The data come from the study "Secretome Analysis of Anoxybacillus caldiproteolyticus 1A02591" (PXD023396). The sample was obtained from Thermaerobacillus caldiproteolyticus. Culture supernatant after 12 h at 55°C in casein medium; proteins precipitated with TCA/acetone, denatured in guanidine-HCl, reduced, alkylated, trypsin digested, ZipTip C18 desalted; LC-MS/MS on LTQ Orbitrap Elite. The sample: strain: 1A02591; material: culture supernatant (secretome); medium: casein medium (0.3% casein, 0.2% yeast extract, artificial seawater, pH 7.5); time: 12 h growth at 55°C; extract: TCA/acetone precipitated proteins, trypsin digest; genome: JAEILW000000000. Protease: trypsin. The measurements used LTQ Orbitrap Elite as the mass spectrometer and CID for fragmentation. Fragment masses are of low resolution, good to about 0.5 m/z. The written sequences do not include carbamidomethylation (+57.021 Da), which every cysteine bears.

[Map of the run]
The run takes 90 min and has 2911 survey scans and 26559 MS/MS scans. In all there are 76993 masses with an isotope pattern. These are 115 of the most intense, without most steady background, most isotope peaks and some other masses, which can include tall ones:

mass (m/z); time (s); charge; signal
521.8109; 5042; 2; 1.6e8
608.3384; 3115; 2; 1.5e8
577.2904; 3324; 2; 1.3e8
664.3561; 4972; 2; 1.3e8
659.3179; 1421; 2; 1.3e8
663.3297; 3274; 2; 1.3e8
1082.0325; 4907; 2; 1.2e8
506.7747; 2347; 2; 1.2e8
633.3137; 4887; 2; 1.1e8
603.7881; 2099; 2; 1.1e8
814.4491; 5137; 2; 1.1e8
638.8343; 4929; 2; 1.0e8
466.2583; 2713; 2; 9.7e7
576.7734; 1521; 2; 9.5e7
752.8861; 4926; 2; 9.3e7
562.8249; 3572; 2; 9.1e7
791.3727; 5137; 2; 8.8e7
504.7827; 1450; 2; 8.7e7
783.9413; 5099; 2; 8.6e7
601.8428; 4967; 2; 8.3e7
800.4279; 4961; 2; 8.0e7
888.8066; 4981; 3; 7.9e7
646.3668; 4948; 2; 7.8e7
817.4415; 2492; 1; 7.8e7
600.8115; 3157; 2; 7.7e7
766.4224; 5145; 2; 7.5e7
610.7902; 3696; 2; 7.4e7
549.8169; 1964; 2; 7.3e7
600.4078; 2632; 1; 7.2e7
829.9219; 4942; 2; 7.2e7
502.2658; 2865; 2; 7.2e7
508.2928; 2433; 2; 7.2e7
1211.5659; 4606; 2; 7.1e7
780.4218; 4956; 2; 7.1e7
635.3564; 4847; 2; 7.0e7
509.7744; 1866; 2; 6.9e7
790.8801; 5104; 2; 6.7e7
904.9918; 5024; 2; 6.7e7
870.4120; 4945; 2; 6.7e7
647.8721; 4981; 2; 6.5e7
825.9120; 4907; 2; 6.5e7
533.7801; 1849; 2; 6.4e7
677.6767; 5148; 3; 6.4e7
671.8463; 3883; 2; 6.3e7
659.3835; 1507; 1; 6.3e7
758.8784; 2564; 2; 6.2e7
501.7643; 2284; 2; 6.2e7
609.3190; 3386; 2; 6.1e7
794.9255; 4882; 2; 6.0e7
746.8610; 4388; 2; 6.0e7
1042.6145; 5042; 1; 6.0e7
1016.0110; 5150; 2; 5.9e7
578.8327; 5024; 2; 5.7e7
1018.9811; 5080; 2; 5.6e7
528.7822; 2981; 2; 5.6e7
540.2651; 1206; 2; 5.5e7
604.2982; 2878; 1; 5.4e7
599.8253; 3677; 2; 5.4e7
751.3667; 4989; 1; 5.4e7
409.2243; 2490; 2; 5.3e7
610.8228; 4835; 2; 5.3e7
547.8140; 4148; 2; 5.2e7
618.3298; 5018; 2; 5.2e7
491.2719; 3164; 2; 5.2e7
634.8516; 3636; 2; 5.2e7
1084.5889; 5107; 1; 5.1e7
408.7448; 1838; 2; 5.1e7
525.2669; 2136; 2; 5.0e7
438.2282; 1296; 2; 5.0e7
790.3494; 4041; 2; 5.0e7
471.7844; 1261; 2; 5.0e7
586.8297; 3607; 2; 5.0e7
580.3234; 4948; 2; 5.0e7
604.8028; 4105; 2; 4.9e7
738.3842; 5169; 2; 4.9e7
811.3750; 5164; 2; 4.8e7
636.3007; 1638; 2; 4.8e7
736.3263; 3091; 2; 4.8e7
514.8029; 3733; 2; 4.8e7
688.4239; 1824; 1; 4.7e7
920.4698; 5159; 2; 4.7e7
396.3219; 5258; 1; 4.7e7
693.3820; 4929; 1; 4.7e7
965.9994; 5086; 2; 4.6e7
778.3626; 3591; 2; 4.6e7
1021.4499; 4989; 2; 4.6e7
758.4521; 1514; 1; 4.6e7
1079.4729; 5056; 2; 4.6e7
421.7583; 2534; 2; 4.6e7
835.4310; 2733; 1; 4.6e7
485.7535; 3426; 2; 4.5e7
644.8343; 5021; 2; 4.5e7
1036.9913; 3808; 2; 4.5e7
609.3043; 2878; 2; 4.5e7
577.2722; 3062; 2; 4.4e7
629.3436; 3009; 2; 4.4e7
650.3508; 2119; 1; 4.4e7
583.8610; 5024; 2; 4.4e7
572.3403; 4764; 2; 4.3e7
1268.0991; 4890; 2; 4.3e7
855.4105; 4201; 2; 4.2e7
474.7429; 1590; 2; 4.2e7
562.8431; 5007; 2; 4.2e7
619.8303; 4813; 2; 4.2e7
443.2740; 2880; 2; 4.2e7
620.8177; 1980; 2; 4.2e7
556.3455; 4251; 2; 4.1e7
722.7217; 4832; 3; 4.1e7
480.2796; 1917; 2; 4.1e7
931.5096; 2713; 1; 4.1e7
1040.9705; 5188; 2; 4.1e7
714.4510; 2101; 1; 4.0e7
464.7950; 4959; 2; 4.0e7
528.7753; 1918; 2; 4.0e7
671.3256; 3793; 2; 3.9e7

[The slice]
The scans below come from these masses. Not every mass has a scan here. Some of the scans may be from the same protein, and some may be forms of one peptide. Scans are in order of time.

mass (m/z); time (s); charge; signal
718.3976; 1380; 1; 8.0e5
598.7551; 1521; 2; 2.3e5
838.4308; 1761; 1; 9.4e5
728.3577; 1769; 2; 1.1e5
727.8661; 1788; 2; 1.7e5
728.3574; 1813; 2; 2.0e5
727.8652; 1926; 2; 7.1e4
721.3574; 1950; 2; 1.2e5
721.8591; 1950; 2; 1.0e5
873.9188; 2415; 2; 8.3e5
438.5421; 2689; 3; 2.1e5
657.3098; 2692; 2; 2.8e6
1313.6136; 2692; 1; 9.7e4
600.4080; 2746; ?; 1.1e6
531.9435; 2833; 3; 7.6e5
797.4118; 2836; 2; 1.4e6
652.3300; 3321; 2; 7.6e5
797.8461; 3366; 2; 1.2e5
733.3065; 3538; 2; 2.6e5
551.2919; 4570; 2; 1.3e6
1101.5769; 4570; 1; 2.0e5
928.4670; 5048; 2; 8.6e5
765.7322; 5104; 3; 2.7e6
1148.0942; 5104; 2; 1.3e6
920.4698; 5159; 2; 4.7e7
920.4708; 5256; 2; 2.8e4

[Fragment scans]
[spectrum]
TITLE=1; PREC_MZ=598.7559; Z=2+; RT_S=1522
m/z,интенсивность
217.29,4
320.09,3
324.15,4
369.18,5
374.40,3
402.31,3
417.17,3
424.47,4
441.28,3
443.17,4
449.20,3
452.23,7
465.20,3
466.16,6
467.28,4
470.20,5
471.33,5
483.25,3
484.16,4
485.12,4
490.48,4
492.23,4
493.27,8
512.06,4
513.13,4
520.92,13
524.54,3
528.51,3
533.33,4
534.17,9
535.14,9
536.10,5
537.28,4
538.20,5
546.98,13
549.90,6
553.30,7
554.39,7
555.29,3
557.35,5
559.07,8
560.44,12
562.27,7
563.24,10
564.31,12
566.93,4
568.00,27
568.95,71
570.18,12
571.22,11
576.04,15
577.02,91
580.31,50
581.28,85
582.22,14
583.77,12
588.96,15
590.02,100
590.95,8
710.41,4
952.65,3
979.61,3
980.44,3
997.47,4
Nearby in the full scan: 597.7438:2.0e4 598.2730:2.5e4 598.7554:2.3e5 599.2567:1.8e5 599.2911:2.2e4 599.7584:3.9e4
Identified fragments: no ion series assigned
Best match: no peptide assigned

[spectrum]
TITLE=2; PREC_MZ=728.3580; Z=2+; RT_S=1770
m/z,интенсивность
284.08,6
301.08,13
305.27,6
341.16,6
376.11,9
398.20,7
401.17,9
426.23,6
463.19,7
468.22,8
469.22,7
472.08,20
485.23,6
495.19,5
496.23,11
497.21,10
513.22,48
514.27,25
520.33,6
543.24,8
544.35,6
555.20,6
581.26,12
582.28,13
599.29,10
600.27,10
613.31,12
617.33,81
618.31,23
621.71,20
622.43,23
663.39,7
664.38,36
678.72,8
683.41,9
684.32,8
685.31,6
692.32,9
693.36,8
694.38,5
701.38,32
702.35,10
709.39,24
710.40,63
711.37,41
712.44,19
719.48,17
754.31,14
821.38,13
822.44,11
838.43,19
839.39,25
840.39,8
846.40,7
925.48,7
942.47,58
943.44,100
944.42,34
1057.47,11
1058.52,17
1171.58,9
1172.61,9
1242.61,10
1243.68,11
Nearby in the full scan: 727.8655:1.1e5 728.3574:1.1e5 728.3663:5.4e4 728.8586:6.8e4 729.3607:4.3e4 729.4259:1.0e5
Identified fragments: 943.44 is y10 | 617.33 is y7 | 513.22 is b5 | 944.42 is y10+i | 839.39 is b8 | 618.31 is y7+i | 622.43 is y13²⁺ | 1058.52 is y11 | 719.48 is p-H2O²⁺ | 582.28 is a6 | 821.38 is b8-H2O | 1243.68 is y13 | 496.23 is b5-NH3 | 600.27 is y7-NH3 | 599.29 is y7-H2O | 376.11 is y4 | 840.39 is b8+i | 463.19 is y5 | 846.40 is y9 | 398.20 is b4 | 925.48 is y10-H2O | 485.23 is a5 | 284.08 is b3 | 520.33 is y6 | 305.27 is y3 | 495.19 is b5-H2O
Best match: VLANDPNN[Deamidated]PGSATGK (prob. 55%); alternatively VLANDPN[Deamidated]NPGSATGK (prob. 45%)
From: Major intracellular serine protease (HNR31_003402, A0A7V9Z9R1, Thermaerobacillus caldiproteolyticus)

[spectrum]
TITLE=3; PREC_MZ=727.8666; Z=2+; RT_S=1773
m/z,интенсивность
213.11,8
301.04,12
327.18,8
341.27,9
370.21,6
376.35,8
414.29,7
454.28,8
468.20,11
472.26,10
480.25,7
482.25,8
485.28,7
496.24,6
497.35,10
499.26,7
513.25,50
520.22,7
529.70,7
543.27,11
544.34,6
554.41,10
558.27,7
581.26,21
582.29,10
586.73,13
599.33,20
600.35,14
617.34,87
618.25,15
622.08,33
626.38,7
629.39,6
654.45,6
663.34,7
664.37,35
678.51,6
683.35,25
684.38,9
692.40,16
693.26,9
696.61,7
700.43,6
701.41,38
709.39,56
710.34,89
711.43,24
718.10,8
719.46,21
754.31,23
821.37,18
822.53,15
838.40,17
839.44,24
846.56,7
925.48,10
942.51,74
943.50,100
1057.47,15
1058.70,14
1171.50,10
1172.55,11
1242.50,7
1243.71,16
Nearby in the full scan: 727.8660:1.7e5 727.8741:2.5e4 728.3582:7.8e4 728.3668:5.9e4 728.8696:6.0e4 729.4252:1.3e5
Identified fragments: 617.34 is y7 | 942.51 is y10 | 513.25 is b5 | 622.08 is y13²⁺ | 599.33 is y7-H2O | 821.37 is b8-NH3 | 838.40 is b8 | 618.25 is y7+i | 1057.47 is y11 | 586.73 is y12²⁺ | 1171.50 is y12 | 925.48 is y10-NH3 | 213.11 is b2 | 376.35 is y4 | 485.28 is a5 | 1242.50 is y13 | 414.29 is y9-H2O²⁺ | 520.22 is y6 | 496.24 is b5-NH3 | 678.51 is y14²⁺ | 370.21 is a4
Best match: VLANDPNNPGSATGK (prob. 99%)
From: Major intracellular serine protease (HNR31_003402, A0A7V9Z9R1, Thermaerobacillus caldiproteolyticus)

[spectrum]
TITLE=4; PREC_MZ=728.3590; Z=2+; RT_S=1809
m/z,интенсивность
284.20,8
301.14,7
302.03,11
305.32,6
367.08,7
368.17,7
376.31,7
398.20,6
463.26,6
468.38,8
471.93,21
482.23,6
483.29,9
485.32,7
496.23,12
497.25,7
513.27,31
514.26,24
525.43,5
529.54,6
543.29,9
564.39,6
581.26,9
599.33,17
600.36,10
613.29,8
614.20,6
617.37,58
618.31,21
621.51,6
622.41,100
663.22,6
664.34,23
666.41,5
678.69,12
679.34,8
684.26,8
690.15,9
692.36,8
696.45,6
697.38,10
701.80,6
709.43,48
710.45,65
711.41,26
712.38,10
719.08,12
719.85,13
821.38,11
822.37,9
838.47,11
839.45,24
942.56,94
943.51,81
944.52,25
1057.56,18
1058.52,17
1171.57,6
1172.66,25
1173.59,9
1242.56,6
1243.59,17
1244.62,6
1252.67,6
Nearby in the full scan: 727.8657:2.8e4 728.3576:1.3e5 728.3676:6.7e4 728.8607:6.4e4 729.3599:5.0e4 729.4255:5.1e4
Against scan 3, the neutral mass is about 0.98 Da heavier. Recurring here: scan 3's b5, y4, y7 and y13²⁺.
Identified fragments: 622.41 is y13²⁺ | 943.51 is y10 | 617.37 is y7 | 513.27 is b5 | 1172.66 is y12 | 944.52 is y10+i | 839.45 is b8 | 618.31 is y7+i | 599.33 is y7-H2O | 1058.52 is y11 | 1243.59 is y13 | 496.23 is b5-NH3 | 821.38 is b8-H2O | 1173.59 is y12+i | 284.20 is b3 | 613.29 is y13-H2O²⁺ | 376.31 is y4 | 485.32 is a5 | 463.26 is y5 | 1244.62 is y13+i | 305.32 is y3 | 696.45 is a7 | 398.20 is b4 | 1252.67 is b13
Best match: VLANDPNN[Deamidated]PGSATGK (prob. 55%); alternatively VLANDPN[Deamidated]NPGSATGK (prob. 30%); alternatively VLAN[Deamidated]DPNNPGSATGK (prob. 10%)
From: Major intracellular serine protease (HNR31_003402, A0A7V9Z9R1, Thermaerobacillus caldiproteolyticus)

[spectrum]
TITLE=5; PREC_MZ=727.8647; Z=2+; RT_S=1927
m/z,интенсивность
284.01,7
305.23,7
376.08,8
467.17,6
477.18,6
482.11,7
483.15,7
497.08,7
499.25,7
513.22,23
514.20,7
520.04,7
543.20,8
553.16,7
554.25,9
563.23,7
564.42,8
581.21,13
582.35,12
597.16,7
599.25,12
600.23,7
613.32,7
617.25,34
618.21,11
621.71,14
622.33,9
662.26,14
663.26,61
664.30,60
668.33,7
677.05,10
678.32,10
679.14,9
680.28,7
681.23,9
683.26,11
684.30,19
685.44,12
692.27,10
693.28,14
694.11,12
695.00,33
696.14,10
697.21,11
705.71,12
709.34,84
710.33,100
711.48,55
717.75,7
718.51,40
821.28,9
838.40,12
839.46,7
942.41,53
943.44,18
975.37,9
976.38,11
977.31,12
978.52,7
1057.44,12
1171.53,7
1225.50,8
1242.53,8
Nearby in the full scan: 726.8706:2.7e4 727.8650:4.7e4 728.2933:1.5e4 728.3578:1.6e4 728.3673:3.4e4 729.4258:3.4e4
The same precursor as scan 3, but 3 min later. The peaks in common include that scan's y4, y7, y10, y11, y12, y13, y13²⁺ and y14²⁺.
Identified fragments: 942.41 is y10 | 718.51 is p-H2O²⁺ | 617.25 is y7 | 513.22 is b5 | 943.44 is y10+i | 621.71 is y13²⁺ | 838.40 is b8 | 1057.44 is y11 | 599.25 is y7-H2O | 618.21 is y7+i | 678.32 is y14²⁺ | 975.37 is b10-NH3 | 821.28 is b8-NH3 | 1225.50 is y13-NH3 | 1242.53 is y13 | 376.08 is y4 | 1171.53 is y12 | 514.20 is b5+i | 839.46 is b8+i | 305.23 is y3
Best match: VLANDPNNPGSATGK (prob. 99%)
From: Major intracellular serine protease (HNR31_003402, A0A7V9Z9R1, Thermaerobacillus caldiproteolyticus)

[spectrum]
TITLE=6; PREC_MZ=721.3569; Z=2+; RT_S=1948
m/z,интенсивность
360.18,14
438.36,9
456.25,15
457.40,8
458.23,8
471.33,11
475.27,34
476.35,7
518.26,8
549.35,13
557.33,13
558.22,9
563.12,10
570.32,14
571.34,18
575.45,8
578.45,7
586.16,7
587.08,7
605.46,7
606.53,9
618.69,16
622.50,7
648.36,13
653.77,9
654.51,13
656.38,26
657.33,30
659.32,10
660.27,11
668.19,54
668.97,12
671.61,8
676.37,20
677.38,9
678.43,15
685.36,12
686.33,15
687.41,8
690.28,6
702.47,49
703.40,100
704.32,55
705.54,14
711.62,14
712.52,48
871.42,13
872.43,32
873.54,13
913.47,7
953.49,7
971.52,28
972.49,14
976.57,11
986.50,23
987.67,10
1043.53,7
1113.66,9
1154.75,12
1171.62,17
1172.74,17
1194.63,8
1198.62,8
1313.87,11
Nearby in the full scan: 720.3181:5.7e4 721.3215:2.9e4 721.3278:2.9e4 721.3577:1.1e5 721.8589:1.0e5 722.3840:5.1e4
Identified fragments: 712.52 is p-H2O²⁺ | 872.43 is y7 | 657.33 is y12²⁺ | 971.52 is y8 | 986.50 is b9 | 571.34 is y5 | 686.33 is y6 | 456.25 is y4 | 570.32 is b6 | 972.49 is y8+i | 871.42 is b8 | 873.54 is y7+i | 648.36 is b12²⁺ or y12-H2O²⁺ | 471.33 is b5 | 987.67 is b9+i | 1194.63 is b11 | 1198.62 is y11 | 687.41 is y6+i | 953.49 is y8-H2O
Best match: KDGAVVWDDHATK (prob. 99%)
From: Bacterioferritin-associated ferredoxin (HNR31_001982, A0A7V9Z718, Thermaerobacillus caldiproteolyticus)

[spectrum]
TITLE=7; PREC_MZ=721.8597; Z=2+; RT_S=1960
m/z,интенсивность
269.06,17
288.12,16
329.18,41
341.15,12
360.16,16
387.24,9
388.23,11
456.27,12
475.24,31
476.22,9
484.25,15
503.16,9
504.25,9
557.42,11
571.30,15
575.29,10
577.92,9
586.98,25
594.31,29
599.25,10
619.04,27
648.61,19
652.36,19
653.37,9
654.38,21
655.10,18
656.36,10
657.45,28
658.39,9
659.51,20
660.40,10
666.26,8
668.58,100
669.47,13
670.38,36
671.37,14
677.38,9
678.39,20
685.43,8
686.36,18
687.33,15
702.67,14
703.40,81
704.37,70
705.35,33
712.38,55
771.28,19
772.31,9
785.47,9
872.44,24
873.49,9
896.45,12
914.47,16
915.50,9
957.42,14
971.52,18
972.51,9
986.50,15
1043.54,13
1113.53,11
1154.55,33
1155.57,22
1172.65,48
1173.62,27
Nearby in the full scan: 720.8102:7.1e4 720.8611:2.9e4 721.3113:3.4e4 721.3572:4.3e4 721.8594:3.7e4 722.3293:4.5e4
Identified fragments: 712.38 is p-H2O²⁺ | 657.45 is y12²⁺ | 872.44 is y7 | 686.36 is y6 | 971.52 is y8 | 986.50 is b9 | 571.30 is y5 | 456.27 is y4 | 873.49 is y7+i | 972.51 is y8+i
Best match: KDGAVVWDDHATK picked at isotope +1 (prob. 98%)
From: Bacterioferritin-associated ferredoxin (HNR31_001982, A0A7V9Z718, Thermaerobacillus caldiproteolyticus)

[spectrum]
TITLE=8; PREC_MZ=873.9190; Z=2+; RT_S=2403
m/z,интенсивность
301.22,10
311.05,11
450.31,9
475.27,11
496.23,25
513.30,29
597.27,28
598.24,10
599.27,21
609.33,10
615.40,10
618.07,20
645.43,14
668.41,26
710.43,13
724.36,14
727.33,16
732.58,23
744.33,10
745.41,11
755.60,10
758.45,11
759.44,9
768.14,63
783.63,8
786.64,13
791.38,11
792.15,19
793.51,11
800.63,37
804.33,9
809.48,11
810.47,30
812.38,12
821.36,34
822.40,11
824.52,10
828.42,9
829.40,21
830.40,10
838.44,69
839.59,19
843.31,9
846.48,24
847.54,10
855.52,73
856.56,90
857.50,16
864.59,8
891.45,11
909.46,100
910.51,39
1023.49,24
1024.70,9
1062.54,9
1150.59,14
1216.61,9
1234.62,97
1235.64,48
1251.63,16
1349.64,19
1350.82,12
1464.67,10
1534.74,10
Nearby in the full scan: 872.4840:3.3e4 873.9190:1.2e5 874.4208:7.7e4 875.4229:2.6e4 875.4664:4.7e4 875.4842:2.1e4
Compared with scan 3, the neutral mass is about 292.10 Da heavier. The peaks in common include scan 3's b5 and b8. Moved by the same mass: that scan's y4 to 668.41 (y6 here), y6 to 812.38 (y8 here), y7 to 909.46 (y9 here), y10 to 1234.62 (y12 here), y11 to 1349.64 (y13 here).
Identified fragments: 909.46 is y9 | 1234.62 is y12 | 838.44 is b8 | 768.14 is y15²⁺ | 1235.64 is y12+i | 910.51 is y9+i | 800.63 is b16²⁺ | 821.36 is b8-NH3 | 810.47 is a8 | 513.30 is b5 | 597.27 is y5 | 668.41 is y6 | 496.23 is y4 or b5-NH3 | 1023.49 is y10 | 732.58 is y14²⁺ | 618.07 is y12²⁺ | 1349.64 is y13 | 839.59 is b8+i | 1251.63 is b13 | 1150.59 is b12 | 724.36 is b7 | 812.38 is y8 | 1350.82 is y13+i | 822.40 is b8-NH3+i | 311.05 is y2 | 891.45 is y9-H2O | 598.24 is y5+i | 824.52 is y16²⁺ | 1534.74 is y15 | 1216.61 is y12-H2O | 1062.54 is b11-NH3
Best match: VLANDPNNPGSATGKYE (prob. 99%)
From: Major intracellular serine protease (HNR31_003402, A0A7V9Z9R1, Thermaerobacillus caldiproteolyticus)

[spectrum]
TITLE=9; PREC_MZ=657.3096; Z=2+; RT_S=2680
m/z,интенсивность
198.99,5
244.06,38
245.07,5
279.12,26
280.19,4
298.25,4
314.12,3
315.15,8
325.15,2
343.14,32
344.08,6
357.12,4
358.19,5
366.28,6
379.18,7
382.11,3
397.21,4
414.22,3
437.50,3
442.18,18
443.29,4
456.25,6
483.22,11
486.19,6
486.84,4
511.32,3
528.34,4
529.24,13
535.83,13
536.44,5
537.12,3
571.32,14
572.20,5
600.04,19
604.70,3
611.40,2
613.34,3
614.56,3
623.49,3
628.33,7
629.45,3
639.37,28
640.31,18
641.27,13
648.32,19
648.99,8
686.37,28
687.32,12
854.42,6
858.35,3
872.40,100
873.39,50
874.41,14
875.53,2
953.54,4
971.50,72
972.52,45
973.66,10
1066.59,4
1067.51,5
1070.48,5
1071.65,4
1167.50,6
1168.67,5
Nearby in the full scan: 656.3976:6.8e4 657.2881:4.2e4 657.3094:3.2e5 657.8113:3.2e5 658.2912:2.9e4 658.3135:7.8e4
Compared with scan 6, this peptide measures about 128.09 Da lighter. Shared peaks include that scan's y4, y5, y6, y7 and y8. Moved by the same mass: that scan's b5 to 343.14 (b4 here), b6 to 442.18 (b5 here), b9 to 858.35 (b8 here), b11 to 1066.59 (b10 here), y11 to 1070.48 (y9 here).
Identified fragments: 872.40 is y7 | 971.50 is y8 | 873.39 is y7+i | 972.52 is y8+i | 244.06 is b3 | 343.14 is b4 | 686.37 is y6 | 600.04 is y11²⁺ | 648.32 is p-H2O²⁺ | 442.18 is b5 | 571.32 is y5 | 535.83 is y9²⁺ | 687.32 is y6+i | 315.15 is a4 | 628.33 is b6 | 456.25 is y4 | 854.42 is y7-H2O | 1167.50 is b11 | 572.20 is y5+i | 1070.48 is y9 | 1168.67 is b11+i | 443.29 is b5+i | 953.54 is y8-H2O | 1071.65 is y9+i | 1066.59 is b10 | 629.45 is b6+i | 414.22 is a5 | 858.35 is b8 | 325.15 is b4-H2O
Best match: DGAVVWDDHATK (prob. 99%)
From: Bacterioferritin-associated ferredoxin (HNR31_001982, A0A7V9Z718, Thermaerobacillus caldiproteolyticus)

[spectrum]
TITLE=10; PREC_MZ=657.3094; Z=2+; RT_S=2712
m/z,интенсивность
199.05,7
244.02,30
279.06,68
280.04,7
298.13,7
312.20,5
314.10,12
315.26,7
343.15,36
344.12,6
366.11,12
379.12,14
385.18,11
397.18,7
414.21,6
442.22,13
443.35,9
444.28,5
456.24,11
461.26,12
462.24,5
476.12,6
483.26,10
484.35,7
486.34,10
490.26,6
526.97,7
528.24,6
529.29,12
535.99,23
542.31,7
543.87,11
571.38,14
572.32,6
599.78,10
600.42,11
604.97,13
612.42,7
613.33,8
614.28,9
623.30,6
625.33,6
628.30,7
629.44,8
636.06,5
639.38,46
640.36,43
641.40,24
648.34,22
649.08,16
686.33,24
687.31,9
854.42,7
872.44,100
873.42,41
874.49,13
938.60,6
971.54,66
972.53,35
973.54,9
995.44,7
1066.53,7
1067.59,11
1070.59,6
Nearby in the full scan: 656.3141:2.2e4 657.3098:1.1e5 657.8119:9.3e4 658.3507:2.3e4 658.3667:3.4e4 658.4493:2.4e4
The same precursor as scan 9. Recurring here: scan 9's y4, y5, y6, y7, y8, y9, y9²⁺ and y11²⁺.
Identified fragments: 872.44 is y7 | 971.54 is y8 | 873.42 is y7+i | 343.15 is b4 | 972.53 is y8+i | 244.02 is b3 | 686.33 is y6 | 535.99 is y9²⁺ | 648.34 is p-H2O²⁺ | 571.38 is y5 | 442.22 is b5 | 456.24 is y4 | 599.78 is y11²⁺ | 486.34 is y8²⁺ | 687.31 is y6+i | 628.30 is b6 | 1066.53 is b10 | 854.42 is y7-H2O | 995.44 is b9 | 414.21 is a5 | 572.32 is y5+i | 1070.59 is y9
Best match: DGAVVWDDHATK (prob. 99%)
From: Bacterioferritin-associated ferredoxin (HNR31_001982, A0A7V9Z718, Thermaerobacillus caldiproteolyticus)

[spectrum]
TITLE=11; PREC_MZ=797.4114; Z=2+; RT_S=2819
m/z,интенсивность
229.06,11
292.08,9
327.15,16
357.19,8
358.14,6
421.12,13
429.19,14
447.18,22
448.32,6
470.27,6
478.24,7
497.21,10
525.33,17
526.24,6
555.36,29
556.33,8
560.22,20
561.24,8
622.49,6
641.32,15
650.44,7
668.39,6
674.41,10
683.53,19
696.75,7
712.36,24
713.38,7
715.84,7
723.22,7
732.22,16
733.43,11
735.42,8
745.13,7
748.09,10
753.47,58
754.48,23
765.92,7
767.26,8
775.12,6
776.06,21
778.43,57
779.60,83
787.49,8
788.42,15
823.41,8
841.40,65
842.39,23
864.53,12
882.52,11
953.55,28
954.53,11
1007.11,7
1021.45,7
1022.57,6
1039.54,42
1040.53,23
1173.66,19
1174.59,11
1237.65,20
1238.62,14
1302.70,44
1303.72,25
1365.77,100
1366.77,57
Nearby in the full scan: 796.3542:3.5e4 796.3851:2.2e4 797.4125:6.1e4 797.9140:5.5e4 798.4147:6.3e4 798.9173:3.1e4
Identified fragments: 1365.77 is b12 | 841.40 is b7 | 753.47 is y7 | 1366.77 is b12+i | 1302.70 is y12 | 1039.54 is b9 | 555.36 is y5 | 953.55 is y9 | 1303.72 is y12+i | 712.36 is b6 | 1040.53 is b9+i | 842.39 is b7+i | 754.48 is y7+i | 1237.65 is b11 | 683.53 is b12²⁺ | 1173.66 is y11 | 641.32 is b5 | 788.42 is p-H2O²⁺ | 1238.62 is b11+i | 421.12 is b3 or b7²⁺ | 864.53 is y8-H2O | 954.53 is y9+i | 1174.59 is y11+i | 882.52 is y8 | 229.06 is y2 | 292.08 is b2 | 735.42 is y7-H2O | 357.19 is y3 | 823.41 is b7-H2O | 556.33 is y5+i | 715.84 is y13²⁺ | 713.38 is b6+i | 1021.45 is b9-H2O | 478.24 is b4
Best match: YKEGYAEPTPTKPL (prob. 99%)
From: Bacterioferritin-associated ferredoxin (HNR31_001982, A0A7V9Z718, Thermaerobacillus caldiproteolyticus)

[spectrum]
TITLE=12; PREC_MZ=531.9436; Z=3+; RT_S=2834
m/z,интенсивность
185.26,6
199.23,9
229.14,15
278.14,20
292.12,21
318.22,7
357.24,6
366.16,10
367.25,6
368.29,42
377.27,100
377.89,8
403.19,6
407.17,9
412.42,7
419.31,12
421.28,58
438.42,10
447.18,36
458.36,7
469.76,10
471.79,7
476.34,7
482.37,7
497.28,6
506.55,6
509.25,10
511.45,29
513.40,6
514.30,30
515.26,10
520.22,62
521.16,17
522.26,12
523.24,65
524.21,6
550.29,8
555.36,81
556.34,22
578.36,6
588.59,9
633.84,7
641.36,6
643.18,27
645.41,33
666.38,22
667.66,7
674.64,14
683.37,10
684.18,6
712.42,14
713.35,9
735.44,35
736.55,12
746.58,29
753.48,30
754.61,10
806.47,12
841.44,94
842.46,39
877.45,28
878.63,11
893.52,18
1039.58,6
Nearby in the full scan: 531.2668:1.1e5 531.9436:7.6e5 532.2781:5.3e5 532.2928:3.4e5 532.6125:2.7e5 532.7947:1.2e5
Same neutral mass as scan 11, at another charge and at about the same time. Recurring here: scan 11's b6, b7, b9, b12²⁺, y2, y3, y5 and y7.
Identified fragments: 377.27 is y7²⁺ | 841.44 is b7 | 555.36 is y5 | 520.22 is b9²⁺ | 421.28 is b3 or b7²⁺ | 368.29 is y7-H2O²⁺ | 842.46 is b7+i | 753.48 is y7 | 511.45 is b9-H2O²⁺ | 556.34 is y5+i | 292.12 is b2 | 229.14 is y2 | 712.42 is b6 | 754.61 is y7+i | 683.37 is b12²⁺ | 469.76 is b8²⁺ | 458.36 is y4 | 641.36 is b5 | 357.24 is y3 | 403.19 is b3-H2O | 1039.58 is b9 | 578.36 is y11-H2O²⁺
Best match: YKEGYAEPTPTKPL (prob. 99%)
From: Bacterioferritin-associated ferredoxin (HNR31_001982, A0A7V9Z718, Thermaerobacillus caldiproteolyticus)

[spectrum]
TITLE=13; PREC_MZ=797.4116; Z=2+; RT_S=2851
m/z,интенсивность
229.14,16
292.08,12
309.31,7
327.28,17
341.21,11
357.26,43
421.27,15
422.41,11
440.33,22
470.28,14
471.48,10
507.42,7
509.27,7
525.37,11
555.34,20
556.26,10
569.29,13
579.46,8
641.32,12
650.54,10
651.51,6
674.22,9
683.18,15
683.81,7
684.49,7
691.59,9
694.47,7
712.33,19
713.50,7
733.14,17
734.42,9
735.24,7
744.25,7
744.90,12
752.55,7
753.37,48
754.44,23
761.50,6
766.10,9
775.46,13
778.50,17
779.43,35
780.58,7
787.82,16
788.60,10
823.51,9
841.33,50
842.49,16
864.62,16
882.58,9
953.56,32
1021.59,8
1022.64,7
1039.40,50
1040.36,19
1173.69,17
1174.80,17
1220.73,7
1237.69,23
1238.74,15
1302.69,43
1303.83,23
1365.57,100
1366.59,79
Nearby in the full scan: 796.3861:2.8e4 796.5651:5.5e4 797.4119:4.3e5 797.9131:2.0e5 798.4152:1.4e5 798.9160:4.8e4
The same neutral mass as scan 12, in a different charge state and at about the same time. Shared peaks include scan 12's b5, b6, b7, b9, y2, y3, y5 and y7.
Identified fragments: 1365.57 is b12 | 1366.59 is b12+i | 1039.40 is b9 | 841.33 is b7 | 753.37 is y7 | 1302.69 is y12 | 357.26 is y3 | 953.56 is y9 | 754.44 is y7+i | 1303.83 is y12+i | 1237.69 is b11 | 440.33 is y4-H2O | 555.34 is y5 | 1040.36 is b9+i | 712.33 is b6 | 1173.69 is y11 | 842.49 is b7+i | 229.14 is y2 | 1238.74 is b11+i | 421.27 is b3 | 292.08 is b2 | 641.32 is b5 | 556.26 is y5+i | 882.58 is y8 | 1021.59 is b9-H2O | 713.50 is b6+i | 694.47 is b6-H2O
Best match: YKEGYAEPTPTKPL (prob. 99%)
From: Bacterioferritin-associated ferredoxin (HNR31_001982, A0A7V9Z718, Thermaerobacillus caldiproteolyticus)

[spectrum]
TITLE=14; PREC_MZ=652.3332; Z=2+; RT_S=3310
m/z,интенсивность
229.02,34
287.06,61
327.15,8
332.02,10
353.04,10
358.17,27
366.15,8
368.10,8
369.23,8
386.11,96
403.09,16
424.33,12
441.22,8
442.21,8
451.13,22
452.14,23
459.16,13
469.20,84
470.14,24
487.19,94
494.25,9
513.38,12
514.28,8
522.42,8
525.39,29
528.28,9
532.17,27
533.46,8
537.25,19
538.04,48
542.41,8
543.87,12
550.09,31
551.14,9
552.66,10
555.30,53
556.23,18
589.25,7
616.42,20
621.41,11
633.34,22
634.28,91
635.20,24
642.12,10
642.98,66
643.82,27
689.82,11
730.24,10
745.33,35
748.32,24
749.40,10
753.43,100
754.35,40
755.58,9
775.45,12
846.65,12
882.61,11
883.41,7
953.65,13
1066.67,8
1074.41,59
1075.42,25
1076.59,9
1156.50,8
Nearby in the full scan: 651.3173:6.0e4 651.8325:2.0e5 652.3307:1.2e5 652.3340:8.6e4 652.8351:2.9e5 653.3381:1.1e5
Identified fragments: 753.43 is y7 | 642.98 is p-H2O²⁺ | 1074.41 is b10 | 555.30 is y5 | 754.35 is y7+i | 229.02 is y2 | 550.09 is b5 | 532.17 is b5-H2O | 1075.42 is b10+i | 748.32 is b7 | 537.25 is y5-H2O | 556.23 is y5+i | 403.09 is b4-H2O | 953.65 is y9 | 882.61 is y8 | 749.40 is b7+i | 730.24 is b7-H2O | 332.02 is b3-H2O | 551.14 is b5+i | 1156.50 is y11-NH3 | 442.21 is y8²⁺ | 368.10 is y7-H2O²⁺ | 441.22 is y4-NH3
Best match: EGYAEPTPTKPL picked at isotope +1 (prob. 75%); alternatively anything else (prob. 25%)
From: Bacterioferritin-associated ferredoxin (HNR31_001982, A0A7V9Z718, Thermaerobacillus caldiproteolyticus), if the peptide is right

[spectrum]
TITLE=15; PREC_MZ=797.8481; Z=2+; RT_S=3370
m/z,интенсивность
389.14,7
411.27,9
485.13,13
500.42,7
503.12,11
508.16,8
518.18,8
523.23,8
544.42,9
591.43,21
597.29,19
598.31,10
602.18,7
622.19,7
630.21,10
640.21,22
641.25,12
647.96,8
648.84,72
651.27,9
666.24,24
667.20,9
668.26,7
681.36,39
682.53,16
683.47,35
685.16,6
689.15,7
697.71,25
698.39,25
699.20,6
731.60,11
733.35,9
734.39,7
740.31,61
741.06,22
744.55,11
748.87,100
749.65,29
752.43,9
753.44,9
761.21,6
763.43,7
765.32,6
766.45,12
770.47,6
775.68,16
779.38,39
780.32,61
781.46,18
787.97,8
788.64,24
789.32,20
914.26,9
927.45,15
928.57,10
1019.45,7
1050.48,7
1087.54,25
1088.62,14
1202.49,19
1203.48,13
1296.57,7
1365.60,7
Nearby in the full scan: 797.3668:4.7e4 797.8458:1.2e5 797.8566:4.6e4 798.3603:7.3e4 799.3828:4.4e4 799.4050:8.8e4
Identified fragments: 780.32 is y6 | 740.31 is y11²⁺ | 681.36 is y5 | 683.47 is y10²⁺ | 1087.54 is y8 | 788.64 is p-H2O²⁺ | 640.21 is a5 | 1202.49 is y9 | 781.46 is y6+i | 682.53 is y5+i | 927.45 is y7 | 1088.62 is y8+i | 1203.48 is y9+i | 928.57 is y7+i | 544.42 is y8²⁺ | 914.26 is b7 | 651.27 is b5-NH3 | 508.16 is b4 | 518.18 is y4 | 1365.60 is y10 | 389.14 is y3 | 763.43 is y6-NH3
Best match: N[Deamidated]NYDCFVYENKK (prob. 65%); alternatively NN[Deamidated]YDCFVYENKK (prob. 30%)
From: Bacterioferritin-associated ferredoxin (HNR31_001982, A0A7V9Z718, Thermaerobacillus caldiproteolyticus)

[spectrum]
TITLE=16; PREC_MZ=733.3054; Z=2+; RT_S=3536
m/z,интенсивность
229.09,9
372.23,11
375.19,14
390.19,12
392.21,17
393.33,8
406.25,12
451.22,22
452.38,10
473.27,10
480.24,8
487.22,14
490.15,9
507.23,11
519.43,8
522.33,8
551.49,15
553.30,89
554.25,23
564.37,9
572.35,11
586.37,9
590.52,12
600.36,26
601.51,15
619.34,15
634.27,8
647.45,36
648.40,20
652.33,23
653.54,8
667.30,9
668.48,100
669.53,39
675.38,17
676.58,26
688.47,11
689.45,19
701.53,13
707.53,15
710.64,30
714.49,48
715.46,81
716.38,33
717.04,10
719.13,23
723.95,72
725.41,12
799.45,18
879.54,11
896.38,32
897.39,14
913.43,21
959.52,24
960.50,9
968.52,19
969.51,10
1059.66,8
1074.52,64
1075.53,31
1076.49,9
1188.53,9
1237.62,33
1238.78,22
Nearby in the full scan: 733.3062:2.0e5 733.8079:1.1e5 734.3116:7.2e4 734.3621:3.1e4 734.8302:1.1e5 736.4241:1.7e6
Identified fragments: 553.30 is y4 | 723.95 is p-H2O²⁺ | 1074.52 is y8 | 1237.62 is y9 | 896.38 is b7-NH3 | 1075.53 is y8+i | 676.58 is y10²⁺ | 959.52 is y7 | 554.25 is y4+i | 652.33 is y5 | 1238.78 is y9+i | 913.43 is b7 | 799.45 is y6 | 392.21 is b3 | 619.34 is y9²⁺ | 897.39 is b7-NH3+i | 375.19 is b3-NH3 | 390.19 is y3 | 507.23 is b4 | 372.23 is y3-H2O | 490.15 is b4-NH3 | 229.09 is b2 | 667.30 is b5 | 1188.53 is b9-NH3 | 960.50 is y7+i | 480.24 is y7²⁺ | 634.27 is y5-H2O
Best match: NNYDCFVYENK (prob. 99%)
From: Bacterioferritin-associated ferredoxin (HNR31_001982, A0A7V9Z718, Thermaerobacillus caldiproteolyticus)

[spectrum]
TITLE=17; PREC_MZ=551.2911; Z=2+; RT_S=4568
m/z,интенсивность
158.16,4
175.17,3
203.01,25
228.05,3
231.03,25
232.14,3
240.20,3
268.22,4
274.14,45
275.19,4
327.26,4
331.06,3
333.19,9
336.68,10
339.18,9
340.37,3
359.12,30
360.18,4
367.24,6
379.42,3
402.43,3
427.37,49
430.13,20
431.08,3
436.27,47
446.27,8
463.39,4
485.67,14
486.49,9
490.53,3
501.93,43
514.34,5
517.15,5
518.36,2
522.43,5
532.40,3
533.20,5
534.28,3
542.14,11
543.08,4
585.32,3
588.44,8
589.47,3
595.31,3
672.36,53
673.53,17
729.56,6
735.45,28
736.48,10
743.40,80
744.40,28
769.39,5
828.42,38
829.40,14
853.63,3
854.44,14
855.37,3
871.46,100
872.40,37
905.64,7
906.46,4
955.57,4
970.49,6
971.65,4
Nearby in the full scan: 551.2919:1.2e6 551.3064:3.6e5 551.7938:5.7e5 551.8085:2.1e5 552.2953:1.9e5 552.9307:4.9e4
Identified fragments: 871.46 is y7 | 743.40 is y6 | 672.36 is y5 | 427.37 is y7-H2O²⁺ | 436.27 is y7²⁺ | 872.40 is y7+i | 359.12 is b3 | 744.40 is y6+i | 231.03 is b2 | 203.01 is a2 | 430.13 is b4 | 673.53 is y5+i | 854.44 is y7-NH3 | 485.67 is y8²⁺ | 542.14 is p-H2O²⁺ | 336.68 is y5²⁺ | 333.19 is y2 | 446.27 is y3 | 970.49 is y8 | 769.39 is b7 | 360.18 is b3+i | 955.57 is b8 | 971.65 is y8+i | 855.37 is y7-NH3+i | 431.08 is b4+i
Best match: MVQAPEIWK (prob. 99%)
From: Major intracellular serine protease (HNR31_003402, A0A7V9Z9R1, Thermaerobacillus caldiproteolyticus)

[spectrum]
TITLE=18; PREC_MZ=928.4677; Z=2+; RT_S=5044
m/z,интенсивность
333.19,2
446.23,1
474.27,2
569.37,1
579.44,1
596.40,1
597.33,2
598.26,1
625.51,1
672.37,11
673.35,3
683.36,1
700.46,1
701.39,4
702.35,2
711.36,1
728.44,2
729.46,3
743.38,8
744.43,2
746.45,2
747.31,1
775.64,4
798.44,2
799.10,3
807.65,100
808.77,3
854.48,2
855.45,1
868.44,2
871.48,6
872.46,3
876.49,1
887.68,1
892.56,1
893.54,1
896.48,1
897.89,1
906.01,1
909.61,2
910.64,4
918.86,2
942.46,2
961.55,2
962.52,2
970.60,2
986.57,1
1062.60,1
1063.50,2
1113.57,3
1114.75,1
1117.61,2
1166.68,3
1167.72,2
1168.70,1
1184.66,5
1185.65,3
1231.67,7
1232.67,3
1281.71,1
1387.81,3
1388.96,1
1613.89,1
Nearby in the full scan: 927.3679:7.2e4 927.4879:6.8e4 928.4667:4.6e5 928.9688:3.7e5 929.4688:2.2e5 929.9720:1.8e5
Compared with scan 17, this peptide measures about 754.35 Da heavier. The peaks in common include scan 17's y2, y5, y6, y7 and y8. Shifted by that mass: that scan's b3 to 1113.57 (b10 here), b4 to 1184.66 (b11 here).
Identified fragments: 807.65 is y14²⁺ | 672.37 is y5 | 743.38 is y6 | 1231.67 is y10 | 871.48 is y7 | 1184.66 is b11 | 1232.67 is y10+i | 1166.68 is b11-H2O | 1113.57 is b10 | 1387.81 is y12 | 872.46 is y7+i | 673.35 is y5+i | 1185.65 is b11+i | 854.48 is y7-NH3 | 970.60 is y8 | 744.43 is y6+i | 597.33 is a6 | 333.19 is y2 | 1114.75 is b10+i | 1388.96 is y12+i | 1281.71 is b12 | 855.45 is y7-NH3+i
Best match: EIPEGVNM[Oxidation]VQAPEIWK (prob. 99%)
From: Major intracellular serine protease (HNR31_003402, A0A7V9Z9R1, Thermaerobacillus caldiproteolyticus)

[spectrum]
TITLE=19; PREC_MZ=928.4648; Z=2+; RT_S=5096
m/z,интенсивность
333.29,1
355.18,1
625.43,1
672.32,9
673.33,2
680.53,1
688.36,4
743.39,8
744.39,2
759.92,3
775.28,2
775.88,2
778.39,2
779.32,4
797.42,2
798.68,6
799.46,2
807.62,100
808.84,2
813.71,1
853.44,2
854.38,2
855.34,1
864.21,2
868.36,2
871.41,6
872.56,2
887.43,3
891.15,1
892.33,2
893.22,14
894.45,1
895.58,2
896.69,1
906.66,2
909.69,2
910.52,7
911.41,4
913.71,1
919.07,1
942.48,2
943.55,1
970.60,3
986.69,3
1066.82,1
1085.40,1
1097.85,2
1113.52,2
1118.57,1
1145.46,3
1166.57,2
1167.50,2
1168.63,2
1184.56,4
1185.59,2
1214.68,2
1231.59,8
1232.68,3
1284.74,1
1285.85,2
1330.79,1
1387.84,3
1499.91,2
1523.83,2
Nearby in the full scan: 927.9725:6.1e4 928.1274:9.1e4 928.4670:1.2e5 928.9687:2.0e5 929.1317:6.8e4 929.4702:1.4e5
The same precursor as scan 18. Recurring here: scan 18's b10, b11, y5, y6, y7, y8, y10 and y14²⁺.
Identified fragments: 807.62 is y14²⁺ | 672.32 is y5 | 1231.59 is y10 | 743.39 is y6 | 871.41 is y7 | 1184.56 is b11 | 1232.68 is y10+i | 970.60 is y8 | 744.39 is y6+i | 1166.57 is b11-H2O | 1185.59 is b11+i | 1113.52 is b10 | 872.56 is y7+i | 673.33 is y5+i
Best match: EIPEGVNM[Oxidation]VQAPEIWK (prob. 99%)
From: Major intracellular serine protease (HNR31_003402, A0A7V9Z9R1, Thermaerobacillus caldiproteolyticus)

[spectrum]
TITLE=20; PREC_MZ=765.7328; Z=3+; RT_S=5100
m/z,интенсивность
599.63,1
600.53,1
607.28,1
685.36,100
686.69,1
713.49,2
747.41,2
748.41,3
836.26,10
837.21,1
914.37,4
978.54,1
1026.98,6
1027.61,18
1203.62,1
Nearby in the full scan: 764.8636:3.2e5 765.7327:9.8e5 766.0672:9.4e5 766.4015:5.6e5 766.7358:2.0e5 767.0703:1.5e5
Identified fragments: 685.36 is y18³⁺ | 836.26 is y14²⁺ | 1026.98 is y18²⁺ | 914.37 is y16²⁺
Best match: EIPEGVNMVQAPEIWKEGIR (prob. 90%)
From: Major intracellular serine protease (HNR31_003402, A0A7V9Z9R1, Thermaerobacillus caldiproteolyticus)

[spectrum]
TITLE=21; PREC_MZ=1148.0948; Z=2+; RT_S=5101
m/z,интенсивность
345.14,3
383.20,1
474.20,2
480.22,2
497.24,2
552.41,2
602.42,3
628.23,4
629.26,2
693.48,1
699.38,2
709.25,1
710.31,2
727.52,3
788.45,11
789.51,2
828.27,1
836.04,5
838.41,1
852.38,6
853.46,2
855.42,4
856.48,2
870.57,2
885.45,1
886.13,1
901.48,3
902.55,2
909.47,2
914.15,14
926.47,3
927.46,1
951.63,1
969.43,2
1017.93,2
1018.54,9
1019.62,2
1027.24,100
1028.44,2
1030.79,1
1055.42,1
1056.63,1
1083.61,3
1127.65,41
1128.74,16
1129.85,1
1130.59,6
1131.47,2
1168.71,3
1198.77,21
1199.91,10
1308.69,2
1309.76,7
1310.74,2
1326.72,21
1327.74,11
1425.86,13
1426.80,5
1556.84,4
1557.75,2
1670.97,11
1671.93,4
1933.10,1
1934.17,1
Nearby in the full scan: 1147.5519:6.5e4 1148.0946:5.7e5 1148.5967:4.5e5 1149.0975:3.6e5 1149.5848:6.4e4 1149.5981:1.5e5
The same neutral mass as scan 20, in a different charge state and at about the same time. Shared peaks include scan 20's y14²⁺, y16²⁺ and y18²⁺.
Identified fragments: 1027.24 is y18²⁺ | 1127.65 is y9 | 1326.72 is y11 | 1198.77 is y10 | 1128.74 is y9+i | 914.15 is y16²⁺ | 1425.86 is y12 | 1327.74 is y11+i | 1670.97 is y14 | 788.45 is y6 | 1199.91 is y10+i | 1309.76 is y11-NH3 | 852.38 is b8-H2O | 836.04 is y14²⁺ | 1426.80 is y12+i | 1556.84 is y13 | 1671.93 is y14+i | 901.48 is y7 | 1083.61 is y19²⁺ | 602.42 is y5 | 345.14 is y3 | 1168.71 is b11 | 1310.74 is y11-NH3+i | 1308.69 is y11-H2O | 1557.75 is y13+i | 789.51 is y6+i | 902.55 is y7+i
Best match: EIPEGVNMVQAPEIWKEGIR (prob. 99%)
From: Major intracellular serine protease (HNR31_003402, A0A7V9Z9R1, Thermaerobacillus caldiproteolyticus)

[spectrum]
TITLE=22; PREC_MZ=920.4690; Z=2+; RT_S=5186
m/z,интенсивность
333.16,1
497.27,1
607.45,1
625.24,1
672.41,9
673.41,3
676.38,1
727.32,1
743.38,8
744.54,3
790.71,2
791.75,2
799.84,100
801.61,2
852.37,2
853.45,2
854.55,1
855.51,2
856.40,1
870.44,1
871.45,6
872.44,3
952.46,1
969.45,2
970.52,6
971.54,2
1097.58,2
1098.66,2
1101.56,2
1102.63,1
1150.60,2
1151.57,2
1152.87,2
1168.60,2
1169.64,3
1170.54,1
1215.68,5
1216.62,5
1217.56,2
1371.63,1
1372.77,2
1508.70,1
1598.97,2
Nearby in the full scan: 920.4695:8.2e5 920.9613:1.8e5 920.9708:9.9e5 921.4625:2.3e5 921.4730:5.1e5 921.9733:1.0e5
Relative to scan 19, this peptide measures about 15.99 Da lighter. Recurring here: scan 19's y5, y6, y7 and y8. Moved by the same mass, divided by the ion's charge: scan 19's b11 to 1168.60, y10 to 1215.68, y14²⁺ to 799.84.
Identified fragments: 799.84 is y14²⁺ | 672.41 is y5 | 743.38 is y6 | 970.52 is y8 | 871.45 is y7 | 1215.68 is y10 | 1216.62 is y10+i | 872.44 is y7+i | 673.41 is y5+i | 744.54 is y6+i | 971.54 is y8+i | 1168.60 is b11 | 852.37 is b8-H2O | 969.45 is b9 | 333.16 is y2 | 870.44 is b8
Best match: EIPEGVNMVQAPEIWK (prob. 99%)
From: Major intracellular serine protease (HNR31_003402, A0A7V9Z9R1, Thermaerobacillus caldiproteolyticus)

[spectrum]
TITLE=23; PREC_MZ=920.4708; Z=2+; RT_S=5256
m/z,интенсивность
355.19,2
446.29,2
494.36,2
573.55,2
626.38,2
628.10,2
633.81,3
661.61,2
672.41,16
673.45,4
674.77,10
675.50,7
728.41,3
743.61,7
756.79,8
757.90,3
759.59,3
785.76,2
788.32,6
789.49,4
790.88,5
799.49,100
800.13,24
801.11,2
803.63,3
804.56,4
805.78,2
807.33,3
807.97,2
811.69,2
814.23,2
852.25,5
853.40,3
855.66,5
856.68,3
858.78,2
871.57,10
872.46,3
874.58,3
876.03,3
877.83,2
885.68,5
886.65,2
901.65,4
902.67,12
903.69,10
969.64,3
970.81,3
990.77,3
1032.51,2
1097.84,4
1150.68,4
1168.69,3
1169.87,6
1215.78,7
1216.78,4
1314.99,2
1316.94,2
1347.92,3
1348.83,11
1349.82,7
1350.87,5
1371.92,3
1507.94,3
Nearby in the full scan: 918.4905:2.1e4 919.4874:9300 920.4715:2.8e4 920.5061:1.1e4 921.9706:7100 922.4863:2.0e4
The same precursor as scan 22. The peaks in common include that scan's b9, b11, y5, y6, y7, y8, y10 and y14²⁺.
Identified fragments: 799.49 is y14²⁺ | 672.41 is y5 | 871.57 is y7 | 743.61 is y6 | 1215.78 is y10 | 1097.84 is b10 | 673.45 is y5+i | 1216.78 is y10+i | 1150.68 is b11-H2O | 1507.94 is b14 | 970.81 is y8 | 1371.92 is y12 | 1168.69 is b11 | 969.64 is b9 | 872.46 is y7+i | 1314.99 is y11 | 446.29 is y3
Best match: EIPEGVNMVQAPEIWK (prob. 99%)
From: Major intracellular serine protease (HNR31_003402, A0A7V9Z9R1, Thermaerobacillus caldiproteolyticus)

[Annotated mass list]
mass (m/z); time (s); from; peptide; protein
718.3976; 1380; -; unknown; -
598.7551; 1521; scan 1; unknown; -
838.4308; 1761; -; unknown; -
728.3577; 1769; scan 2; VLANDPNN[Deamidated]PGSATGK (site uncertain); Major intracellular serine protease (A0A7V9Z9R1)
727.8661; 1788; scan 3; VLANDPNNPGSATGK; Major intracellular serine protease (A0A7V9Z9R1)
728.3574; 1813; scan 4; VLANDPNN[Deamidated]PGSATGK (site uncertain); Major intracellular serine protease (A0A7V9Z9R1)
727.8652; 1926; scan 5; VLANDPNNPGSATGK; Major intracellular serine protease (A0A7V9Z9R1)
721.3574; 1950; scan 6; KDGAVVWDDHATK; Bacterioferritin-associated ferredoxin (A0A7V9Z718)
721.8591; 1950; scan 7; KDGAVVWDDHATK picked at isotope +1; Bacterioferritin-associated ferredoxin (A0A7V9Z718)
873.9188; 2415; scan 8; VLANDPNNPGSATGKYE; Major intracellular serine protease (A0A7V9Z9R1)
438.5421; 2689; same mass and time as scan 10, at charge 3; DGAVVWDDHATK; Bacterioferritin-associated ferredoxin (A0A7V9Z718)
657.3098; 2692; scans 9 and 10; DGAVVWDDHATK; Bacterioferritin-associated ferredoxin (A0A7V9Z718)
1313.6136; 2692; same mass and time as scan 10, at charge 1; DGAVVWDDHATK; Bacterioferritin-associated ferredoxin (A0A7V9Z718)
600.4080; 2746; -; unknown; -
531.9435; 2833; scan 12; YKEGYAEPTPTKPL; Bacterioferritin-associated ferredoxin (A0A7V9Z718)
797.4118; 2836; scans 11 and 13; YKEGYAEPTPTKPL; Bacterioferritin-associated ferredoxin (A0A7V9Z718)
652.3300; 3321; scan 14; EGYAEPTPTKPL picked at isotope +1 (uncertain); Bacterioferritin-associated ferredoxin (A0A7V9Z718), if the peptide is right
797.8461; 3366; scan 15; N[Deamidated]NYDCFVYENKK (site uncertain); Bacterioferritin-associated ferredoxin (A0A7V9Z718)
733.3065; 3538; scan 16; NNYDCFVYENK; Bacterioferritin-associated ferredoxin (A0A7V9Z718)
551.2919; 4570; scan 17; MVQAPEIWK; Major intracellular serine protease (A0A7V9Z9R1)
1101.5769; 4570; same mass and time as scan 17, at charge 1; MVQAPEIWK; Major intracellular serine protease (A0A7V9Z9R1)
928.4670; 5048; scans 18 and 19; EIPEGVNM[Oxidation]VQAPEIWK; Major intracellular serine protease (A0A7V9Z9R1)
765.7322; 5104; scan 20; EIPEGVNMVQAPEIWKEGIR; Major intracellular serine protease (A0A7V9Z9R1)
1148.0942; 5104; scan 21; EIPEGVNMVQAPEIWKEGIR; Major intracellular serine protease (A0A7V9Z9R1)
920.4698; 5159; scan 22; EIPEGVNMVQAPEIWK; Major intracellular serine protease (A0A7V9Z9R1)
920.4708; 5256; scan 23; EIPEGVNMVQAPEIWK; Major intracellular serine protease (A0A7V9Z9R1)

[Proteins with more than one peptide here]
- Scans 2, 3, 4, 5, 8, 17, 18, 19, 20, 21, 22 and 23: 5 peptides of Major intracellular serine protease (HNR31_003402, A0A7V9Z9R1, Thermaerobacillus caldiproteolyticus). These scans cover residues 21-40 and 118-134 of its 324 residues.
- Scans 6, 7, 9, 10, 11, 12, 13, 15 and 16: 5 peptides of Bacterioferritin-associated ferredoxin (HNR31_001982, A0A7V9Z718, Thermaerobacillus caldiproteolyticus). These scans cover residues 96-119 and 151-164 of its 164 residues. Scan 14 may belong here too.